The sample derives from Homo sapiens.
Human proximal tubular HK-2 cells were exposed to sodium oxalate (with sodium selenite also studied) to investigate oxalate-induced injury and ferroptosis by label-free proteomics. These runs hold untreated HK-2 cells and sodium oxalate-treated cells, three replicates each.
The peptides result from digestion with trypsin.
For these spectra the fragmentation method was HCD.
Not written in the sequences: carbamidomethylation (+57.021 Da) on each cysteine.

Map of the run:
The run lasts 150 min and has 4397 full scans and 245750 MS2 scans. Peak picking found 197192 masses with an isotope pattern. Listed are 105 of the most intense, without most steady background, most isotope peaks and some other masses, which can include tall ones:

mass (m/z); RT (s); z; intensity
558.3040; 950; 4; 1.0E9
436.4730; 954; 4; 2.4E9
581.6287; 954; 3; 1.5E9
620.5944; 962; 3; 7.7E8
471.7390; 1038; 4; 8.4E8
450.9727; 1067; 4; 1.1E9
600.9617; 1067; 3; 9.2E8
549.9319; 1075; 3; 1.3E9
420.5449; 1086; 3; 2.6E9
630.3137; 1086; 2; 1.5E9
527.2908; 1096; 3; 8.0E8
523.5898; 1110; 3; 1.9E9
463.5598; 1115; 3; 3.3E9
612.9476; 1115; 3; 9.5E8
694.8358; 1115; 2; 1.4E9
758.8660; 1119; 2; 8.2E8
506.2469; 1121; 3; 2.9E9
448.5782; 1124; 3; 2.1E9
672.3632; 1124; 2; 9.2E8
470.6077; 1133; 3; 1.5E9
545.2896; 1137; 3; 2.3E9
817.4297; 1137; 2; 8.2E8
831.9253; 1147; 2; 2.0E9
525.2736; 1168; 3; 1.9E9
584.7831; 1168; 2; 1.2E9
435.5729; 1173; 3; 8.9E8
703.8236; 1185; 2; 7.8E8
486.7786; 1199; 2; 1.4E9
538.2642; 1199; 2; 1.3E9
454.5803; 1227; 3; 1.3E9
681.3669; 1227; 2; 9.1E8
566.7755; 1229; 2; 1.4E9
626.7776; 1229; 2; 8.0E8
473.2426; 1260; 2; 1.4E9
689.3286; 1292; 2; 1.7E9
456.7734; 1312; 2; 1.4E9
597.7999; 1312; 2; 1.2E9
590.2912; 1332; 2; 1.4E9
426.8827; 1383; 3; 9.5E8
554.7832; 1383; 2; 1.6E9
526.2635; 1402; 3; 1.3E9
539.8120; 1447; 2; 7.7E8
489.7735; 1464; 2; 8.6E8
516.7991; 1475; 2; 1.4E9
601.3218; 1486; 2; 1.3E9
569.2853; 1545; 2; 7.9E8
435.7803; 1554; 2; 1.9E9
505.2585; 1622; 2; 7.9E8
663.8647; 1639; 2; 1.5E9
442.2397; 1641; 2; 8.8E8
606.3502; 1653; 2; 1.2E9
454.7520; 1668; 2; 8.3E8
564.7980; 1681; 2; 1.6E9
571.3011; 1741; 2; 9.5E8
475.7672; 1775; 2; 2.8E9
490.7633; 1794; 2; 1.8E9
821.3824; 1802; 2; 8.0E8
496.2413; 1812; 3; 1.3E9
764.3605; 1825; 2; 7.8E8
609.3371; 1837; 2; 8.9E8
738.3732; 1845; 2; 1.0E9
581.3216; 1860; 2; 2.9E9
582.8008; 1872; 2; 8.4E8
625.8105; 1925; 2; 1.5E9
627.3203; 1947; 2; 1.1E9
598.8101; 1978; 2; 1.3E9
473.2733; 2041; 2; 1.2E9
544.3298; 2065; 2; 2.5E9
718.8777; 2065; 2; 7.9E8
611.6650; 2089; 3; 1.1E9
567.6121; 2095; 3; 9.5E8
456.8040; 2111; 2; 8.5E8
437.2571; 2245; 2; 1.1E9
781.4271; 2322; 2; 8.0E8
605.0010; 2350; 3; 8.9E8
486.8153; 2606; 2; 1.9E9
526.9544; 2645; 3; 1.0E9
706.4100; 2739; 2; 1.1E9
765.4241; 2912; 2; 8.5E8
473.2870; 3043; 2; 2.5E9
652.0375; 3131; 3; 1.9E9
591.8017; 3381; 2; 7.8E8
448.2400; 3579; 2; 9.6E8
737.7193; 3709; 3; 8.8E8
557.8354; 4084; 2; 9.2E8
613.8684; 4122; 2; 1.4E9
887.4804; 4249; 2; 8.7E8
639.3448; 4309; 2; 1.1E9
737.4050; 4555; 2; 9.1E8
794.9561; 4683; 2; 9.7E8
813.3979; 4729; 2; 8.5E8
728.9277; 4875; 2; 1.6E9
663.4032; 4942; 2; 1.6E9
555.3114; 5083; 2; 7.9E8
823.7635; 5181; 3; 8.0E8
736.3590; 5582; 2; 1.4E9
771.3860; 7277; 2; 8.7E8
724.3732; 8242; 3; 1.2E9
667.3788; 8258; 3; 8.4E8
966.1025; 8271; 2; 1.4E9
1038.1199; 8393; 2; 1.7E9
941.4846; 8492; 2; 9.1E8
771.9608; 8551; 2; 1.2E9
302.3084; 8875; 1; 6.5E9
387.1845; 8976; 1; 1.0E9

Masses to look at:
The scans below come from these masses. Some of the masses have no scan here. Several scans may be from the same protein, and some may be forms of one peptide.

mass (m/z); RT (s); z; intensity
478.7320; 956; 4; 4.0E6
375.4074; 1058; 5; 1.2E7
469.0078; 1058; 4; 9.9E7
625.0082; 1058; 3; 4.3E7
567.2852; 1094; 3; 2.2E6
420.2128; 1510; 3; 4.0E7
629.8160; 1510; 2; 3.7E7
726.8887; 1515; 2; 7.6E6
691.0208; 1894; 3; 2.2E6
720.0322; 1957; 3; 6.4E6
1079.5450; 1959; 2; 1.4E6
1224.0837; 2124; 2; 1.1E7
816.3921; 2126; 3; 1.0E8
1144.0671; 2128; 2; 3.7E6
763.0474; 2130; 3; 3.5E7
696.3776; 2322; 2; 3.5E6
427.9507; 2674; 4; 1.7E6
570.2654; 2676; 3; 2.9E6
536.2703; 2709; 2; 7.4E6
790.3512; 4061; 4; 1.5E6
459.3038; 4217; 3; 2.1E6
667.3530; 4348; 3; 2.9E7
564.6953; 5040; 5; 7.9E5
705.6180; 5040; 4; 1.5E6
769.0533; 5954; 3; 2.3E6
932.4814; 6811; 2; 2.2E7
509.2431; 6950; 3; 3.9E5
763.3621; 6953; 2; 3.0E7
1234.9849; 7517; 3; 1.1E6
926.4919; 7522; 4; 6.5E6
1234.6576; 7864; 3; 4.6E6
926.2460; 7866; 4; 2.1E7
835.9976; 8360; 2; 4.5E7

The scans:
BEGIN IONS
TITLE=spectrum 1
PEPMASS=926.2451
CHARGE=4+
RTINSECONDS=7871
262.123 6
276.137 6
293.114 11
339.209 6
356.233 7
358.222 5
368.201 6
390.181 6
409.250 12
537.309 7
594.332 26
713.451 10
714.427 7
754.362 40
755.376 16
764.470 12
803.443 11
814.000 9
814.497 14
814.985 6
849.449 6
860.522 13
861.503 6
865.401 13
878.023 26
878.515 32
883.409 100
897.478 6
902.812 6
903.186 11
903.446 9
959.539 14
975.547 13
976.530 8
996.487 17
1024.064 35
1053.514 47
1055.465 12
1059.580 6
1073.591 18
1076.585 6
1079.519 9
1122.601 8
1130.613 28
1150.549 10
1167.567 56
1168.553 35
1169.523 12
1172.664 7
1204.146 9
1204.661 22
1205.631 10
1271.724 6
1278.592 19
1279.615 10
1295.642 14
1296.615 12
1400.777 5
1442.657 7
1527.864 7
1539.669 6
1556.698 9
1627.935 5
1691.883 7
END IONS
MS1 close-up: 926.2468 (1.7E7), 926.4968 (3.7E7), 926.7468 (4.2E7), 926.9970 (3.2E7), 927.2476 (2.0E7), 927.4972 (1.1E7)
Assignments:
  883.409 y8
  1167.567 y11
  1053.514 y10
  754.362 y7
  1024.064 b17(2+)
  1130.613 b19(2+)
  594.332 y6
  878.023 b15(2+)
  1204.661 b10
  1278.592 y12-NH3
  1073.591 b18(2+)
  996.487 y9
  959.539 b16(2+)
  814.497 b14(2+) M+1
  975.547 b8
  865.401 y8-H2O
  860.522 b7
  409.250 y3
  764.470 b13(2+)
  293.114 int. YE
  1150.549 y11-NH3
  713.451 b6
  814.000 b14(2+)
  1556.698 y14
  1079.519 y19-NH3(2+)
  1204.146 b20(2+)
  1442.657 y13
  537.309 y5
  356.233 b3
  714.427 int. PLIVQY
  1527.864 b13
  339.209 b3-NH3
  390.181 int. NFQ
  276.137 int. FQ
  1076.585 b9
  1539.669 y14-NH3
  902.812 b23(3+)
Possible peptides:
1. LNKPFLFDTKPLIVQYEVNFQNGIECGGAYVK (0.99)

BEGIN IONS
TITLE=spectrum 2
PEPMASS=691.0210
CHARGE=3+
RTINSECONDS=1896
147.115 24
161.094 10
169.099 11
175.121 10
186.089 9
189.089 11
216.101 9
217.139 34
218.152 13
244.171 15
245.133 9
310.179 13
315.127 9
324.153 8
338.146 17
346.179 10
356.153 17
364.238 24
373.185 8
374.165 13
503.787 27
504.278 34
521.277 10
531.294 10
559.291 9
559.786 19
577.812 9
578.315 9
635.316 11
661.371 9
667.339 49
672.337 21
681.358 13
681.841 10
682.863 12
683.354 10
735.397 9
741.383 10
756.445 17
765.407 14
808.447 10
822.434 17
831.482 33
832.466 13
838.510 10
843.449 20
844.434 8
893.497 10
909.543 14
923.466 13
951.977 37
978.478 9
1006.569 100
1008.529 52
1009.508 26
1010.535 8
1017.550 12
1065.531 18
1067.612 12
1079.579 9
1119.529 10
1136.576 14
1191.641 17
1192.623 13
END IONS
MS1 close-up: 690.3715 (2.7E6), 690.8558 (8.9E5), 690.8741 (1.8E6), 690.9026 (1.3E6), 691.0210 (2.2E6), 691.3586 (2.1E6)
Assignments:
  667.339 y17(3+)
  951.977 y16(2+)
  147.115 y1
  843.449 y14(2+)
  765.407 y12(2+)
  310.179 y2
  923.466 y15(2+)
  169.099 b2
  635.316 y5
  521.277 y4
Possible peptides:
1. APGCGVWQRPVIDNPNYK (0.90)

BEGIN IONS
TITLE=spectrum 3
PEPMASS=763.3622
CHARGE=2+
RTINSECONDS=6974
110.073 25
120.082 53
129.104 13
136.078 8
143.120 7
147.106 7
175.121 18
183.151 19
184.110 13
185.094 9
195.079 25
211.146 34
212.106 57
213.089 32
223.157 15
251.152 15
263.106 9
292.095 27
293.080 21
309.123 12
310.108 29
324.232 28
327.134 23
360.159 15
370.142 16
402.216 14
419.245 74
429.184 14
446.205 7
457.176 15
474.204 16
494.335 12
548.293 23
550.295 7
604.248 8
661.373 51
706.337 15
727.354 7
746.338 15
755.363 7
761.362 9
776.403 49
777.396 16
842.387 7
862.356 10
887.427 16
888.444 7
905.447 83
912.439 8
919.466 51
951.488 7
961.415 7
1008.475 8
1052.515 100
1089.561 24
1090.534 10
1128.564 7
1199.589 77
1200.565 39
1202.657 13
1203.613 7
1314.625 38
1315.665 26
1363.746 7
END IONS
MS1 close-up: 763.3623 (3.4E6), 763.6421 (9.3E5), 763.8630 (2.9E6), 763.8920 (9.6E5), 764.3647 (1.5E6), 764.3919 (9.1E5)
Assignments:
  1052.515 y8
  905.447 y7
  1199.589 y9
  419.245 y3
  212.106 b2
  120.082 imm F
  661.373 y5
  776.403 y6
  1314.625 y10
  213.089 int. PD
  310.108 b3-NH3
  195.079 b2-NH3
  548.293 y4
  327.134 b3
  175.121 y1
  474.204 b4
  706.337 y11(2+)
  360.159 int. PDF
  457.176 b4-NH3
  402.216 y3-NH3
  184.110 a2
  309.123 b3-H2O
  185.094 int. PD-CO
  263.106 int. DF
  604.248 b5-NH3
  446.205 a4
Possible peptides:
1. NPDFFEDLEPFR (0.99)

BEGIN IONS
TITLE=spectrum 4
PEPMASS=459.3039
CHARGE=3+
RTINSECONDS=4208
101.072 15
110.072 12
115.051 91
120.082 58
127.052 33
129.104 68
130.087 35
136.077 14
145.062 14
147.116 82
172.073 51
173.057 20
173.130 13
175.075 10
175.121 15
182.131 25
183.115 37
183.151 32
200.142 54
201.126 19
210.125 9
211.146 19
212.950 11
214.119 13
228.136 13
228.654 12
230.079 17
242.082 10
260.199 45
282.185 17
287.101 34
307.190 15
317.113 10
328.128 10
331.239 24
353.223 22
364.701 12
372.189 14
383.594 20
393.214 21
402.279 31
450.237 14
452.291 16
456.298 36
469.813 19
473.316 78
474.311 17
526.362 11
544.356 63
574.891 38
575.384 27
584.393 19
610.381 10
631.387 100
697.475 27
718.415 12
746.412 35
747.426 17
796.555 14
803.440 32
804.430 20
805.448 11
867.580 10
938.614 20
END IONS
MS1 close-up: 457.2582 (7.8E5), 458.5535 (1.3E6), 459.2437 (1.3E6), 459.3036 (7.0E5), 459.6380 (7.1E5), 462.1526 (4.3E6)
Assignments:
  200.142 a2
  574.891 y11(2+)
  456.298 y4
  697.475 y6
  383.594 y11(3+)
  938.614 y9
  469.813 y9(2+)
  584.393 y5
  452.291 b9-NH3(2+)
  175.121 y1
  101.072 a1
  796.555 y7
  228.136 b2
  228.654 y4(2+)
  526.362 y10(2+)
  867.580 y8
  210.125 b2-H2O
Possible peptides:
1. QVPLAAVIKPLAR (0.99)

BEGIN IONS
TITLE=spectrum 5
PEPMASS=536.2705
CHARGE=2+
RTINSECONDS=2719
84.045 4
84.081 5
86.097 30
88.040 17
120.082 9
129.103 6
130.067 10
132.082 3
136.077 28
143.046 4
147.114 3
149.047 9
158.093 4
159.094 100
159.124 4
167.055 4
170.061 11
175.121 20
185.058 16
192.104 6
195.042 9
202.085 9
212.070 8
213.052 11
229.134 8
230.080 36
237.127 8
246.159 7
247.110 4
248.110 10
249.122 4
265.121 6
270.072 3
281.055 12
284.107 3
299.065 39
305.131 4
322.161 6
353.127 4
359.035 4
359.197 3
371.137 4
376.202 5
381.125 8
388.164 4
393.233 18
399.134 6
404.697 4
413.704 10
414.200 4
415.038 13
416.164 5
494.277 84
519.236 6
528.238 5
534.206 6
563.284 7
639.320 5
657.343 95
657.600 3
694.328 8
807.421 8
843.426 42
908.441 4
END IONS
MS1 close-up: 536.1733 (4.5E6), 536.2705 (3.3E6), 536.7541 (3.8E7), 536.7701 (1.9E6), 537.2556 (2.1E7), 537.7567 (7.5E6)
Assignments:
  86.097 imm L/I
  136.077 imm Y
  88.040 imm D
  120.082 imm F
  237.127 a2
  807.421 y7
  694.328 y6
  563.284 y5
  129.103 y1-H2O
  265.121 b2
  84.081 imm K-NH3
  247.110 b2-H2O
  908.441 y8
  147.114 y1
  359.197 y3
Possible peptides:
1. YTIMFGPDK (0.85)
2. something else (0.15)

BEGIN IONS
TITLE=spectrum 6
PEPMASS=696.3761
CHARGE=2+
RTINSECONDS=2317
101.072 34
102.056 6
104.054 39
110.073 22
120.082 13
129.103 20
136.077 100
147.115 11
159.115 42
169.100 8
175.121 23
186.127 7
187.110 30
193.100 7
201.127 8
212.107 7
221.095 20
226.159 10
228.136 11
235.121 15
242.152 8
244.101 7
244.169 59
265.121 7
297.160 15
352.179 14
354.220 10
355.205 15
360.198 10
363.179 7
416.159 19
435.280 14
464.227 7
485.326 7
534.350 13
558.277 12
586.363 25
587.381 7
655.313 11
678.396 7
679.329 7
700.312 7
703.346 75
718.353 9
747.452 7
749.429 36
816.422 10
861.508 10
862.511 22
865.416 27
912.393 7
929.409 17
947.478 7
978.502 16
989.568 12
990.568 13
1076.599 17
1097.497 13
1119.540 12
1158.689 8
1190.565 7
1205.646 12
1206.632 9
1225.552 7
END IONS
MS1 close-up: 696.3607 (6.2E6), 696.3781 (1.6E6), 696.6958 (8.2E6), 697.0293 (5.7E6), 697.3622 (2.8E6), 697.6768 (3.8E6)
Assignments:
  159.115 a2
  187.110 b2
  175.121 y1
  1076.599 y10
  435.280 y3
  120.082 imm F
  990.568 y9 M+1
  534.350 y4
  989.568 y9
  1205.646 y11
  861.508 y7
  169.100 b2-H2O
  102.056 imm E
Possible peptides:
1. SVESGANNVVFIR (0.95)

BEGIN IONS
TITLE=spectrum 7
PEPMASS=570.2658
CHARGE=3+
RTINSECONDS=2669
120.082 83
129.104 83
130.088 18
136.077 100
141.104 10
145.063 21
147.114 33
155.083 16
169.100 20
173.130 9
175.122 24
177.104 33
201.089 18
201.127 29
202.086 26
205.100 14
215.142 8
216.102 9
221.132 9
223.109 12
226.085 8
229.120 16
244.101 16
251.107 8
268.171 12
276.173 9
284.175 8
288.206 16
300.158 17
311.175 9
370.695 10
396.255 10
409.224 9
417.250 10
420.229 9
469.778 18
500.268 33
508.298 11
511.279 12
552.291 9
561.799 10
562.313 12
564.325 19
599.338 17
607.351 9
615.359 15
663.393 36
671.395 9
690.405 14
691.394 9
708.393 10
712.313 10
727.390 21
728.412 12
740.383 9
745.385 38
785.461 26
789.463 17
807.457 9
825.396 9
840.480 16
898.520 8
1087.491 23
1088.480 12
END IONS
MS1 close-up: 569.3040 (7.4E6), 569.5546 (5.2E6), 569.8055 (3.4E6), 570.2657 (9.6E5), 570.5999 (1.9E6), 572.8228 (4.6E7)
Assignments:
  136.077 imm Y
  120.082 imm F
  129.104 y1-H2O
  147.114 y1
  202.086 b3
  1087.491 y8
  145.063 b2
  130.088 y1-NH3
  712.313 y5
  825.396 y6
  216.102 int. GAS
  284.175 y2
Possible peptides:
1. SGGASYVDFLCHMHK (0.99)

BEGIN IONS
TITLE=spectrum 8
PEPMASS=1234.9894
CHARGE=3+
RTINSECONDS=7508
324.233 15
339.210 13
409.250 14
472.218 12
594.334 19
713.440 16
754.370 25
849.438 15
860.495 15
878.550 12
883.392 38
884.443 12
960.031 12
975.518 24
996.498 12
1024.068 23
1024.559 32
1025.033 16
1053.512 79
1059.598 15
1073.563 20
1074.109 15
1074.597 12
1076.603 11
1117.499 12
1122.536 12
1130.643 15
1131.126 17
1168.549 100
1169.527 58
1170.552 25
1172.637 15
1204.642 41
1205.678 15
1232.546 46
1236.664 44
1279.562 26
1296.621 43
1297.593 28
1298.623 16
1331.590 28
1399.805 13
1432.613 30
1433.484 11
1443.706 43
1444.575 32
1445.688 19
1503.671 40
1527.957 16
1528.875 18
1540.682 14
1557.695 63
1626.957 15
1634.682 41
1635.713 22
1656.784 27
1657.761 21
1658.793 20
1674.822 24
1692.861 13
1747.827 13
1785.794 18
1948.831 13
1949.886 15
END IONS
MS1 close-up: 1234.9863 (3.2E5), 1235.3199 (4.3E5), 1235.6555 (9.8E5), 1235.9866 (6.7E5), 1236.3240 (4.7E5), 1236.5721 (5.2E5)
Compared with scan 1, the neutral mass is about 1.00 Da heavier. Recurring here: that scan's b9, b17(2+), y3, y6, y7, y8, y9 and y10. Moved by the same mass: that scan's y11 to 1168.549, y14 to 1557.695.
Assignments:
  1168.549 y11
  1053.512 y10
  1557.695 y14
  1296.621 y12
  883.392 y8
  1656.784 y15
  1279.562 y12-NH3
  754.370 y7
  975.518 b8
  1024.068 b17(2+)
  594.334 y6
  1785.794 y16
  713.440 b6
  324.233 int. PLI
  1130.643 b19(2+)
  860.495 b7
  1626.957 b14
  409.250 y3
  1540.682 y14-NH3
  339.210 b3-NH3
  996.498 y9
  1076.603 b9
Possible peptides:
1. LNKPFLFDTKPLIVQYEVNFQN[Deamidated]GIECGGAYVK (0.90)

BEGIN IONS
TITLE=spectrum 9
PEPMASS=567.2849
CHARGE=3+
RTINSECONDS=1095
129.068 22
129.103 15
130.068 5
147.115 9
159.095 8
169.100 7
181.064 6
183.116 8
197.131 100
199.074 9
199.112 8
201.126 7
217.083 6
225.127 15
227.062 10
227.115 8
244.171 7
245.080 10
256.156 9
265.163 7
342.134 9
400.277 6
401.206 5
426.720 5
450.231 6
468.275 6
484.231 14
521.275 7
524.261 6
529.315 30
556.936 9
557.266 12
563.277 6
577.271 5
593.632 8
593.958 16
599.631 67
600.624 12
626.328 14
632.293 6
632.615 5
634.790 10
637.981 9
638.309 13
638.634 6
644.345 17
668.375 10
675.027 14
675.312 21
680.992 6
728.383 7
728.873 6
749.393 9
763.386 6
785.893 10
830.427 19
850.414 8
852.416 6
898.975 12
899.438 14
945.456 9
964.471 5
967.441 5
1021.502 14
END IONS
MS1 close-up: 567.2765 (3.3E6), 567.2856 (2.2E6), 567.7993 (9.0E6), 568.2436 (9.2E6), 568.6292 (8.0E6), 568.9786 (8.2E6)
Assignments:
  529.315 y4
  830.427 y6
  644.345 y5
  129.103 y1-H2O
  626.328 b5
  785.893 y12(2+)
  245.080 b2
  342.134 int. PED
  945.456 y7
  147.115 y1
  256.156 y4-H2O(2+)
  850.414 p(2+)
  159.095 imm W
  728.383 y11(2+)
  265.163 y4(2+)
  244.171 y2
  217.083 a2
  524.261 y12(3+)
  400.277 y3
  577.271 y9-H2O(2+)
Possible peptides:
1. EDRKPEDWDERPK (0.90)

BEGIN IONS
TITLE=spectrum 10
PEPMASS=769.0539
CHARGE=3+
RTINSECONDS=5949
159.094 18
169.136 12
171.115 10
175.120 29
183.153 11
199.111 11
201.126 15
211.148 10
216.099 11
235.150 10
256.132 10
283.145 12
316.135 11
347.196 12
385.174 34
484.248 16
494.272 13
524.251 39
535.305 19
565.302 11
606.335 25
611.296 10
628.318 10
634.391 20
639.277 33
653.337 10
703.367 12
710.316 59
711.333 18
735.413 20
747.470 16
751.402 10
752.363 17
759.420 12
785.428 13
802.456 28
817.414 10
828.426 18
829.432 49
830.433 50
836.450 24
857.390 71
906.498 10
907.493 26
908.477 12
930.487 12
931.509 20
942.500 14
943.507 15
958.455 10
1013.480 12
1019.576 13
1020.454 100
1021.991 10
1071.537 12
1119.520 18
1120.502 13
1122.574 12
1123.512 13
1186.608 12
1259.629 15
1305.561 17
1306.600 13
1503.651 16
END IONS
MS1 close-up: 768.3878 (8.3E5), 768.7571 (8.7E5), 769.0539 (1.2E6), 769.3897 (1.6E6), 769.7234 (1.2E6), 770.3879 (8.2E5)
Assignments:
  1020.454 y8
  857.390 y7
  710.316 y6
  524.251 y4
  385.174 int. PTGE
  639.277 y5
  175.120 y1
  802.456 b7
  606.335 b5
  1119.520 y9
  1305.561 y11
  1503.651 y13
  484.248 int. PTGEV
  201.126 b2
  785.428 b7-NH3
  1186.608 b11
  703.367 b6
  256.132 int. PTG
Possible peptides:
1. VTYK[Carbamyl]APVPTGEVYFADSFDR (0.75)
2. [Carbamyl]-VTYKAPVPTGEVYFADSFDR (0.05)
3. something else (0.20)
Too few site-determining ions to place the modification firmly.

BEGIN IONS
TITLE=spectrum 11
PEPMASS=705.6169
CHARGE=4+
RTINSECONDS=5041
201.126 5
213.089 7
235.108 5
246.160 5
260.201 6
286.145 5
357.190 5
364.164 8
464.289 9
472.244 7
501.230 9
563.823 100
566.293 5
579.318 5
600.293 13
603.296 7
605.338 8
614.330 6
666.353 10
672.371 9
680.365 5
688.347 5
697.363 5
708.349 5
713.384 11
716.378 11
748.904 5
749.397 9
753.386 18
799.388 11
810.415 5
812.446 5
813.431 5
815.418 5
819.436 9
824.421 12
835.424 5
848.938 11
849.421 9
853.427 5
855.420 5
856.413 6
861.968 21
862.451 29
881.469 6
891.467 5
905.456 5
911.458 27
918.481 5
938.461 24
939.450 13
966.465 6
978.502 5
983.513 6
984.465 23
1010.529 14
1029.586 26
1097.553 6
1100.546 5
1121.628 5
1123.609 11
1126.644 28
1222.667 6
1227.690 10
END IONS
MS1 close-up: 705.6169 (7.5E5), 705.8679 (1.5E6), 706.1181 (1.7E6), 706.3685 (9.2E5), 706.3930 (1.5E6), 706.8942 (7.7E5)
Assignments:
  911.458 y9
  984.465 b8
  861.968 y16(2+)
  753.386 y7
  1010.529 y10
  600.293 int. PEHHV
  824.421 y8
  799.388 b13(2+)
  1123.609 y11
  713.384 int. PEHHVI
  666.353 y6
  464.289 y4
  364.164 int. PEH
  603.296 b5-H2O
  1222.667 y12
  260.201 y2
  966.465 b8-H2O
  1097.553 b9
  855.420 b7
  566.293 b14(3+)
  748.904 y14(2+)
  905.456 b15(2+)
  853.427 y16-NH3(2+)
  813.431 y15(2+)
  918.481 y17(2+)
  579.318 y5
  680.365 y13(2+)
  708.349 b6
Possible peptides:
1. VKDMFSFEIPEHHVIVSASSDGFIK (0.99)

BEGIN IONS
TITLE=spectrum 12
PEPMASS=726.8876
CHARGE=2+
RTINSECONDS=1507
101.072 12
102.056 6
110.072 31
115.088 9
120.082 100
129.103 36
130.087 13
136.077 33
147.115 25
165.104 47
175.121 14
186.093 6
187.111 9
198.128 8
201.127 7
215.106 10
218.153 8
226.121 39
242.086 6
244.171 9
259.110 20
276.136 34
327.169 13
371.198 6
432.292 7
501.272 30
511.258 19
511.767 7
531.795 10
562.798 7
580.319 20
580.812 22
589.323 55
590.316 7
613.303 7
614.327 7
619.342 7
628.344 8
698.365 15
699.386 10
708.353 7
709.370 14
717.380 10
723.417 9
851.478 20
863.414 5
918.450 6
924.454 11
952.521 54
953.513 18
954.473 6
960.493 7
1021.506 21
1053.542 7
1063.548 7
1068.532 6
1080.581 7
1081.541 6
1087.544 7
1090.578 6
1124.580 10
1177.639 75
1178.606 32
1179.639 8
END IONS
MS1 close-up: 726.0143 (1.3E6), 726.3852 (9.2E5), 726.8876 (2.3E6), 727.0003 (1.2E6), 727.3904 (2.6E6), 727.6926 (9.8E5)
Assignments:
  120.082 imm F
  1177.639 y11
  589.323 y11(2+)
  952.521 y9
  226.121 int. QP
  129.103 y1-H2O
  276.136 b2
  136.077 imm Y
  147.115 y1
  580.812 y11-NH3(2+)
  580.319 y11-H2O(2+)
  259.110 b2-NH3
  851.478 y8
  327.169 int. PQT
  130.087 y1-NH3
  101.072 imm Q
  531.795 y10-H2O(2+)
  723.417 y6
  198.128 int. QP-CO
  218.153 y2
  1080.581 y10
  201.127 y2-NH3
  432.292 y4
  1063.548 y10-NH3
Possible peptides:
1. FQPQTGAYQTLAK (0.99)

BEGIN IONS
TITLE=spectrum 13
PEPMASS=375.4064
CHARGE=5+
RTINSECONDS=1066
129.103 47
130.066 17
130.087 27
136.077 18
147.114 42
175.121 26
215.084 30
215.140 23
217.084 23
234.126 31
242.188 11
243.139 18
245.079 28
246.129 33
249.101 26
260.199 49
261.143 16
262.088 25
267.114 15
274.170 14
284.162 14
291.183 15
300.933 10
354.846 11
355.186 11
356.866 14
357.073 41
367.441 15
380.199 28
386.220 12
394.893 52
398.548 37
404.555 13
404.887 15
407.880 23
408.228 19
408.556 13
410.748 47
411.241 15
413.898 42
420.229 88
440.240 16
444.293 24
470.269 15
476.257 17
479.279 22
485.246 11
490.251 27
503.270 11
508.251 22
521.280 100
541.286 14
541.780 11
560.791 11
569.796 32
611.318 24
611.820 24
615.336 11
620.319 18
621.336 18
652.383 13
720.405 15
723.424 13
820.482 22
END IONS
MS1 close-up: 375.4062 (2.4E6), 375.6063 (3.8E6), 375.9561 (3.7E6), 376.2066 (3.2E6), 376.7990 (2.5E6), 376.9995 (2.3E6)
Assignments:
  521.280 y4
  420.229 y3
  260.199 y2
  129.103 y1-H2O
  147.114 y1
  569.796 b11(2+)
  380.199 b3
  130.087 y1-NH3
  490.251 b5-H2O
  611.820 b12-H2O(2+) M+1
  611.318 b12-H2O(2+)
  215.140 a2
  508.251 b5
  243.139 b2
  621.336 b6
  620.319 b12(2+)
  440.240 y8(2+)
  261.143 y4(2+)
  720.405 b7
  541.286 b10(2+)
  242.188 y2-H2O
  560.791 b11-H2O(2+)
  503.270 y4-H2O
Possible peptides:
1. IEHGALVHHSGTITCLK (0.99)

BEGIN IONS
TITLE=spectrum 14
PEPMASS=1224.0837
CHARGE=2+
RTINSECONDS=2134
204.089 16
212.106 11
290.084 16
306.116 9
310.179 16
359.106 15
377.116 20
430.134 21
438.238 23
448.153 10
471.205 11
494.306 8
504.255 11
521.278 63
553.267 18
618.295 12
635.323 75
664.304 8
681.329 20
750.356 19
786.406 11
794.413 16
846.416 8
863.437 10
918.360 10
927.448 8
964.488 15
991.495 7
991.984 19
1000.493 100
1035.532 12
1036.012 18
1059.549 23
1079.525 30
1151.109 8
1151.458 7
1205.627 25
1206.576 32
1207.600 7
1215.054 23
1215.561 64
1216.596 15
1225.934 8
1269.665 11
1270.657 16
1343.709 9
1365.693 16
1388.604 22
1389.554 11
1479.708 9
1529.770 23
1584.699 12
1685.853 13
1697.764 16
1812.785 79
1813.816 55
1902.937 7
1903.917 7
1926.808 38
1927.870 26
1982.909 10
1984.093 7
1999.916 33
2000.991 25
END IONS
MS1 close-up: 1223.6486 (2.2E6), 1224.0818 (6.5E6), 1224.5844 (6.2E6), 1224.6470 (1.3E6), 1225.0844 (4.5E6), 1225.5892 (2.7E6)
Against scan 2, this peptide measures about 376.11 Da heavier. The peaks in common include that scan's y2, y4 and y5.
Assignments:
  1000.493 y17(2+)
  1812.785 b16
  635.323 y5
  1215.561 p-NH3(2+)
  521.278 y4
  1079.525 y19(2+)
  1059.549 y9
  1529.770 y12
  1215.054 p-H2O(2+)
  1388.604 b12
  430.134 b4-H2O
  377.116 b3
  991.984 y17-NH3(2+)
  750.356 y6
  1036.012 y18(2+)
  290.084 b2
  1697.764 b15
  310.179 y2
  359.106 b3-H2O
  1685.853 y14
  1584.699 b14
  618.295 y5-NH3
  471.205 int. PGCGV
  212.106 int. NP
  448.153 b4
  863.437 y7
  918.360 b9
  1343.709 y11
  846.416 y7-NH3
  1902.937 y16
  991.495 y17-H2O(2+)
Possible peptides:
1. CESAPGCGVWQRPVIDNPNYK (0.99)

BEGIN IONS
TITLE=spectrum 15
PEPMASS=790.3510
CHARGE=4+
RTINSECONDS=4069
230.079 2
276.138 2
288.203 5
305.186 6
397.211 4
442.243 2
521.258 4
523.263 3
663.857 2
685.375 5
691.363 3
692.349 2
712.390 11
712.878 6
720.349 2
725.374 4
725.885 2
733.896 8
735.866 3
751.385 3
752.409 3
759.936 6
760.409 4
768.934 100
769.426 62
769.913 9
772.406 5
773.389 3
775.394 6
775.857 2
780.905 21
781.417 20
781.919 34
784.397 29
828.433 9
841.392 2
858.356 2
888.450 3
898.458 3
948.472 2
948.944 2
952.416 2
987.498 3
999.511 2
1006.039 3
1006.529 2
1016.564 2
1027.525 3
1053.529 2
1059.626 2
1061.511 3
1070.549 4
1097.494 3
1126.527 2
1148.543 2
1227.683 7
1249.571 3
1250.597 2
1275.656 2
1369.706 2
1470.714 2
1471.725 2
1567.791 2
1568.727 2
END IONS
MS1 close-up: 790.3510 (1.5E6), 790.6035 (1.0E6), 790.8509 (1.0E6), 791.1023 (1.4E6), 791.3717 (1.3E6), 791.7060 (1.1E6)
Assignments:
  784.397 y13(2+)
  305.186 y3
  775.394 y13-H2O(2+)
  735.866 y12(2+)
  523.263 y13(3+)
  1471.725 y12 M+1
  1470.714 y12
  1567.791 y13
  442.243 y4
  948.472 y16(2+)
  276.138 b2
Possible peptides:
1. FQCCFCSCINDVPPQYFQHLDHTGK (0.90)

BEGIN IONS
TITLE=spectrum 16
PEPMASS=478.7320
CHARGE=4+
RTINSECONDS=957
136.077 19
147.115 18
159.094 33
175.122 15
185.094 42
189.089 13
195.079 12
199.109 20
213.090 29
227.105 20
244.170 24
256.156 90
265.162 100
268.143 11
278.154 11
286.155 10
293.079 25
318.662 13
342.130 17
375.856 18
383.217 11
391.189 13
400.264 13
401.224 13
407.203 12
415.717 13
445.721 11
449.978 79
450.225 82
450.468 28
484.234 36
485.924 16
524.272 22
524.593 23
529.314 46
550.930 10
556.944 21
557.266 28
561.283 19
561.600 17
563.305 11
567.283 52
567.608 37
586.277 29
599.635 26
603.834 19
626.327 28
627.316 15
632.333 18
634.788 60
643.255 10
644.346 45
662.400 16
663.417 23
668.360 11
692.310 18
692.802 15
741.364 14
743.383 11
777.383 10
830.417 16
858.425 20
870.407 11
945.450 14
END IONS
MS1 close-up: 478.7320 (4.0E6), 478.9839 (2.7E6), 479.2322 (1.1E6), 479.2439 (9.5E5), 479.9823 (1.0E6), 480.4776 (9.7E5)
Compared with scan 9, the neutral mass is about 212.07 Da heavier. Shared peaks include scan 9's y1, y2, y4, y4(2+), y5, y6, y7 and y12(3+).
Assignments:
  265.162 y4(2+)
  256.156 y4-H2O(2+)
  450.225 y14(4+) M+1
  449.978 y14(4+)
  634.788 b10(2+)
  567.283 y13(3+)
  529.314 y4
  644.346 y5
  185.094 a2
  484.234 b8(2+)
  159.094 imm W
  213.090 b2
  586.277 y9(2+)
  626.327 y5-H2O
  599.635 y14(3+)
  244.170 y2
  524.272 y12(3+)
  227.105 int. PE
  199.109 int. PE-CO
  147.115 y1
  692.310 b11(2+)
  342.130 b3
  830.417 y6
  485.924 y11(3+)
  627.316 y5-NH3
  945.450 y7
  741.364 b6
  415.717 y6(2+)
  400.264 y3
  391.189 y9(3+)
  195.079 b2-H2O
  407.203 y6-NH3(2+)
  268.143 int. ER-H2O
  286.155 int. ER
  777.383 y12-NH3(2+)
Possible peptides:
1. DPEDRKPEDWDERPK (0.99)

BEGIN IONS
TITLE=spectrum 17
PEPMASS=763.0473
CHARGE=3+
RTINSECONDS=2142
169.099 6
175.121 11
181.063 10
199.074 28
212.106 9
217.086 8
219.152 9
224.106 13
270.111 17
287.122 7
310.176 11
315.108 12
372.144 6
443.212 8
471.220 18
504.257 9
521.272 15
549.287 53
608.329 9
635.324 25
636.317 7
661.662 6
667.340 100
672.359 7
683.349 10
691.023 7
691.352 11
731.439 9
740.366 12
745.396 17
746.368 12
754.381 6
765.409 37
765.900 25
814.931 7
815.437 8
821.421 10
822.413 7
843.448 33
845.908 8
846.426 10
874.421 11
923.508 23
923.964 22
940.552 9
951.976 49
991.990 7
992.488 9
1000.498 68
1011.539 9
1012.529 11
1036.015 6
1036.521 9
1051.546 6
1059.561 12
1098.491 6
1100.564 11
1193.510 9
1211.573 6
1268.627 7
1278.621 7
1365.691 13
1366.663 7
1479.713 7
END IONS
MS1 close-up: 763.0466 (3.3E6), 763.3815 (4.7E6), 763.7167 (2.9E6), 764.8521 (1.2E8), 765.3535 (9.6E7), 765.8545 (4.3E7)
Against scan 14, the neutral mass is about 160.03 Da lighter. The peaks in common include scan 14's y2, y4, y5, y9, y17(2+) and y18(2+). Shifted by that mass: scan 14's b3 to 217.086 (b2 here).
Assignments:
  1000.498 y17(2+)
  951.976 y16(2+)
  765.409 y12(2+)
  843.448 y14(2+)
  199.074 b2-H2O
  635.324 y5
  270.111 b3-H2O
  521.272 y4
  1059.561 y9
  310.176 y2
  608.329 y10(2+)
  992.488 y17-NH3(2+) M+1
  1036.521 y18(2+) M+1
  217.086 b2
  815.437 y13(2+) M+1
  672.359 y11(2+)
  814.931 y13(2+)
  991.990 y17-NH3(2+)
  1036.015 y18(2+)
Possible peptides:
1. ESAPGCGVWQRPVIDNPNYK (0.99)

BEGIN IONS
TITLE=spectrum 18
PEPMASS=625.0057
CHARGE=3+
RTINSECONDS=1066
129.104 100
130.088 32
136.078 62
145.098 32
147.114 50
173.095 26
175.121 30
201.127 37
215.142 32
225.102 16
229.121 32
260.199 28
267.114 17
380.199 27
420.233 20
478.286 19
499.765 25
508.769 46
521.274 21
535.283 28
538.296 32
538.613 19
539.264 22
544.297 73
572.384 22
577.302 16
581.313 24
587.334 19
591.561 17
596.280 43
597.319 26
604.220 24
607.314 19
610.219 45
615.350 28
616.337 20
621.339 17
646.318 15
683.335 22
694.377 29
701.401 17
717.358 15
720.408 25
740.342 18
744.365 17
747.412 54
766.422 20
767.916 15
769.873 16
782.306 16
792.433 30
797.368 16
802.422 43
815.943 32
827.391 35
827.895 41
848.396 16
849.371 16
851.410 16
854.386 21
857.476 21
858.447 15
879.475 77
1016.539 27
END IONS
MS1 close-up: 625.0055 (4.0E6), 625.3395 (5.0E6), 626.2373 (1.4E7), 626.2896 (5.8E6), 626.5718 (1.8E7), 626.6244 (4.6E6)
The same neutral mass as scan 13, at another charge and at about the same time. Shared peaks include scan 13's b3, b6, b7, y1, y2, y3 and y4.
Assignments:
  129.104 y1-H2O
  879.475 y8
  544.297 y15(3+)
  747.412 y14(2+)
  147.114 y1
  508.769 y9(2+)
  215.142 a2
  815.943 y15(2+)
  130.088 y1-NH3
  792.433 y7
  260.199 y2
  380.199 b3
  1016.539 y9
  720.408 b7
  499.765 y9-H2O(2+)
  857.476 b8
  521.274 y4
  420.233 y3
  621.339 b6
  577.302 y10(2+)
Possible peptides:
1. IEHGALVHHSGTITCLK (0.99)

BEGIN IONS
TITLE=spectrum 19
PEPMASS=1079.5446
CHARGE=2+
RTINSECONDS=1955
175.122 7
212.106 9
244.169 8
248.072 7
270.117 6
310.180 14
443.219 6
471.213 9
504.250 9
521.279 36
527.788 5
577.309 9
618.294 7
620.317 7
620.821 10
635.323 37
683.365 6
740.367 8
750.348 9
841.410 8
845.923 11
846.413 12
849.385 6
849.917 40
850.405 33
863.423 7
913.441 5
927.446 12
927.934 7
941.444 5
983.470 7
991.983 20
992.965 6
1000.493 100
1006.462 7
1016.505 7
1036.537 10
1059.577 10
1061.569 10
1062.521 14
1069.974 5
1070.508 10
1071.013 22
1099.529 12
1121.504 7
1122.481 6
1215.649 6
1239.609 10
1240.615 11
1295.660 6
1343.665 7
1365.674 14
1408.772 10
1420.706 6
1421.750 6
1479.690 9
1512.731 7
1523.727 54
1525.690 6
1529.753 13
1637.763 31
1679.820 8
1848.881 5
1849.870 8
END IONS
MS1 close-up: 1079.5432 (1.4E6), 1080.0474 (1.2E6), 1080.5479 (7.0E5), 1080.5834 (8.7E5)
Relative to scan 2, this peptide measures about 87.03 Da heavier. Shared peaks include scan 2's y2, y4 and y5.
Assignments:
  1000.493 y17(2+)
  1523.727 b14
  635.323 y5
  521.279 y4
  1637.763 b15
  1071.013 p-NH3(2+)
  991.983 y17-NH3(2+)
  310.180 y2
  1099.529 b10
  846.413 y7-NH3
  1070.508 p-H2O(2+)
  750.348 y6
  504.250 y4-NH3
  1849.870 b17 M+1
  1512.731 y12-NH3
  863.423 y7
  618.294 y5-NH3
  1006.462 b18(2+)
  1215.649 y10
  1848.881 b17
Possible peptides:
1. SAPGCGVWQRPVIDNPNYK (0.99)

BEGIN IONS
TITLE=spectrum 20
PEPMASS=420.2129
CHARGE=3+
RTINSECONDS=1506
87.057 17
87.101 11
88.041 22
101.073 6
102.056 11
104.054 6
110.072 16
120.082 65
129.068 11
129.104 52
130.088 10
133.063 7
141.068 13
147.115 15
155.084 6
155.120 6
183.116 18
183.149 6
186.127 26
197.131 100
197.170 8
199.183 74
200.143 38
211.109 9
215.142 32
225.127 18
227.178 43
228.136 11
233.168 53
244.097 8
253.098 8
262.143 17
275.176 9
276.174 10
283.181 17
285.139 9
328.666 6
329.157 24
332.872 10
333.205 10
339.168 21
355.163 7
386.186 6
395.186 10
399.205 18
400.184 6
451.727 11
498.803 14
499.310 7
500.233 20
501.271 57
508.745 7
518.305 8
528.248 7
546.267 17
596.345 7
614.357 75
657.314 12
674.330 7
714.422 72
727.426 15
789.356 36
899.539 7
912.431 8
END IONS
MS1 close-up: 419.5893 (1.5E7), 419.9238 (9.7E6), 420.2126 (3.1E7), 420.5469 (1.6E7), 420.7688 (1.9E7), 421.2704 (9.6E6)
Assignments:
  120.082 imm F
  129.104 y1-H2O
  789.356 y6
  215.142 a2
  329.157 y5-NH3(2+)
  88.041 imm D
  339.168 b3-H2O
  500.233 y8-NH3(2+)
  225.127 b2-H2O
  399.205 y3
  262.143 y2
  546.267 y4
  87.057 imm N
  110.072 imm H
  147.115 y1
  657.314 y5-NH3
  451.727 y7(2+)
  102.056 a1
  130.088 y1-NH3
  395.186 y6(2+)
  674.330 y5
  508.745 y8(2+)
  101.073 imm Q
  386.186 y6-H2O(2+)
  328.666 y5-H2O(2+)
Possible peptides:
1. ELNLDQFHDK (0.99)

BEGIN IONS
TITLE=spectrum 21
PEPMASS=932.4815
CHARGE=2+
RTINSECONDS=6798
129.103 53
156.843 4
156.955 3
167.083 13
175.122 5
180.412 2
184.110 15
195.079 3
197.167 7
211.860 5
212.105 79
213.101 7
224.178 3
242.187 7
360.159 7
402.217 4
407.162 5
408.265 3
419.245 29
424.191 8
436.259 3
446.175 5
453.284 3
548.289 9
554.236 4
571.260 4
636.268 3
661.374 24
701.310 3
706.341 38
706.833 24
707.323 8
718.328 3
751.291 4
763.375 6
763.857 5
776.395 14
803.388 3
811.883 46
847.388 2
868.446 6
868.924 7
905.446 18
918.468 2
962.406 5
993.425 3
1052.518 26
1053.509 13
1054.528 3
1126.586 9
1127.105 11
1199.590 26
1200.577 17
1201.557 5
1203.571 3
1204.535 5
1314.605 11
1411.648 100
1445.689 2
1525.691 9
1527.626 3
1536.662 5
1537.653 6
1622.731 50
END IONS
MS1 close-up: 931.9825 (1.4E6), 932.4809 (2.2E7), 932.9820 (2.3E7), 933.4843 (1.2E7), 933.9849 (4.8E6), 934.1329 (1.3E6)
Compared with scan 3, the neutral mass is about 338.24 Da heavier. The peaks in common include that scan's y4, y5, y6, y7, y8, y9, y10 and y11(2+).
Assignments:
  1411.648 y11
  212.105 int. PN
  1622.731 y13
  811.883 y13(2+)
  706.341 y11(2+)
  419.245 y3
  1199.590 y9
  1052.518 y8
  661.374 y5
  905.446 y7
  184.110 int. PN-CO
  776.395 y6
  1314.605 y10
  1525.691 y12
  548.289 y4
  424.191 int. FFE
  242.187 b2
  360.159 int. PDF
  763.375 b13-NH3(2+)
  175.122 y1
  402.217 y3-NH3
  453.284 b4
  636.268 int. PDFFE
  436.259 b4-NH3
  224.178 b2-H2O
  718.328 int. PNPDFF
  1203.571 b10
  1445.689 b12
Possible peptides:
1. KIPNPDFFEDLEPFR (0.99)

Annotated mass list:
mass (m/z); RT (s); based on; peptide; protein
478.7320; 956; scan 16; DPEDRKPEDWDERPK; CANX
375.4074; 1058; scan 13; IEHGALVHHSGTITCLK; PAK1IP1
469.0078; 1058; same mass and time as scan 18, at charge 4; IEHGALVHHSGTITCLK; PAK1IP1
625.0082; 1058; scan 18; IEHGALVHHSGTITCLK; PAK1IP1
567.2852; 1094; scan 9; EDRKPEDWDERPK; CANX
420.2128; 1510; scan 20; ELNLDQFHDK; CANX
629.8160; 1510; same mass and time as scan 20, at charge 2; ELNLDQFHDK; CANX
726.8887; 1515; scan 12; FQPQTGAYQTLAK; SEC24C
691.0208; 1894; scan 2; APGCGVWQRPVIDNPNYK; CANX
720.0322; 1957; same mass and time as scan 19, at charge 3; SAPGCGVWQRPVIDNPNYK; CANX
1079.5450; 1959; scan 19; SAPGCGVWQRPVIDNPNYK; CANX
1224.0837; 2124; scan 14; CESAPGCGVWQRPVIDNPNYK; CANX
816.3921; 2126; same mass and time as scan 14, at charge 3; CESAPGCGVWQRPVIDNPNYK; CANX
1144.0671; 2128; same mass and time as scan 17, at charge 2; ESAPGCGVWQRPVIDNPNYK; CANX
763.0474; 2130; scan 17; ESAPGCGVWQRPVIDNPNYK; CANX
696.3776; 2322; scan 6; SVESGANNVVFIR; THUMPD1
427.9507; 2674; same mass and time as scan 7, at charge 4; SGGASYVDFLCHMHK; SEC24C
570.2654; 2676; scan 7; SGGASYVDFLCHMHK; SEC24C
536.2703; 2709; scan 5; YTIMFGPDK; CANX
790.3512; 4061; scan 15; FQCCFCSCINDVPPQYFQHLDHTGK; SEC24C
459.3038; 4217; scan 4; QVPLAAVIKPLAR; SEC24C
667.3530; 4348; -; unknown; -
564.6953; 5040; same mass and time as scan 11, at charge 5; VKDMFSFEIPEHHVIVSASSDGFIK; PAK1IP1
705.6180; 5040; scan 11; VKDMFSFEIPEHHVIVSASSDGFIK; PAK1IP1
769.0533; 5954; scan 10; VTYK[Carbamyl]APVPTGEVYFADSFDR (site uncertain); CANX
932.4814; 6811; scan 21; KIPNPDFFEDLEPFR; CANX
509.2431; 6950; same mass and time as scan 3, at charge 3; NPDFFEDLEPFR; CANX
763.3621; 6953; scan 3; NPDFFEDLEPFR; CANX
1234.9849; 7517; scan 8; LNKPFLFDTKPLIVQYEVNFQN[Deamidated]GIECGGAYVK; CANX
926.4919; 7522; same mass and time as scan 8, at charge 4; LNKPFLFDTKPLIVQYEVNFQN[Deamidated]GIECGGAYVK; CANX
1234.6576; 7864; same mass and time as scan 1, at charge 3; LNKPFLFDTKPLIVQYEVNFQNGIECGGAYVK; CANX
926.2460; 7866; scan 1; LNKPFLFDTKPLIVQYEVNFQNGIECGGAYVK; CANX
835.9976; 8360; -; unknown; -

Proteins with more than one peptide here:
- Scans 1, 2, 3, 5, 8, 9, 10, 14, 16, 17, 19, 20 and 21: 12 peptides of Calnexin (CANX, P27824). These scans cover residues 58-77, 135-166, 173-182, 185-193, 278-292, 360-380 and 401-415 of its 592 residues.
- Scans 4, 7, 12 and 15: 4 peptides of Protein transport protein Sec24C (SEC24C, P53992). These scans cover residues 392-404, 445-469, 673-685 and 1073-1087 of its 1094 residues.
- Scans 11, 13 and 18: 2 peptides of p21-activated protein kinase-interacting protein 1 (PAK1IP1, Q9NWT1). These scans cover residues 73-89 and 248-272 of its 392 residues.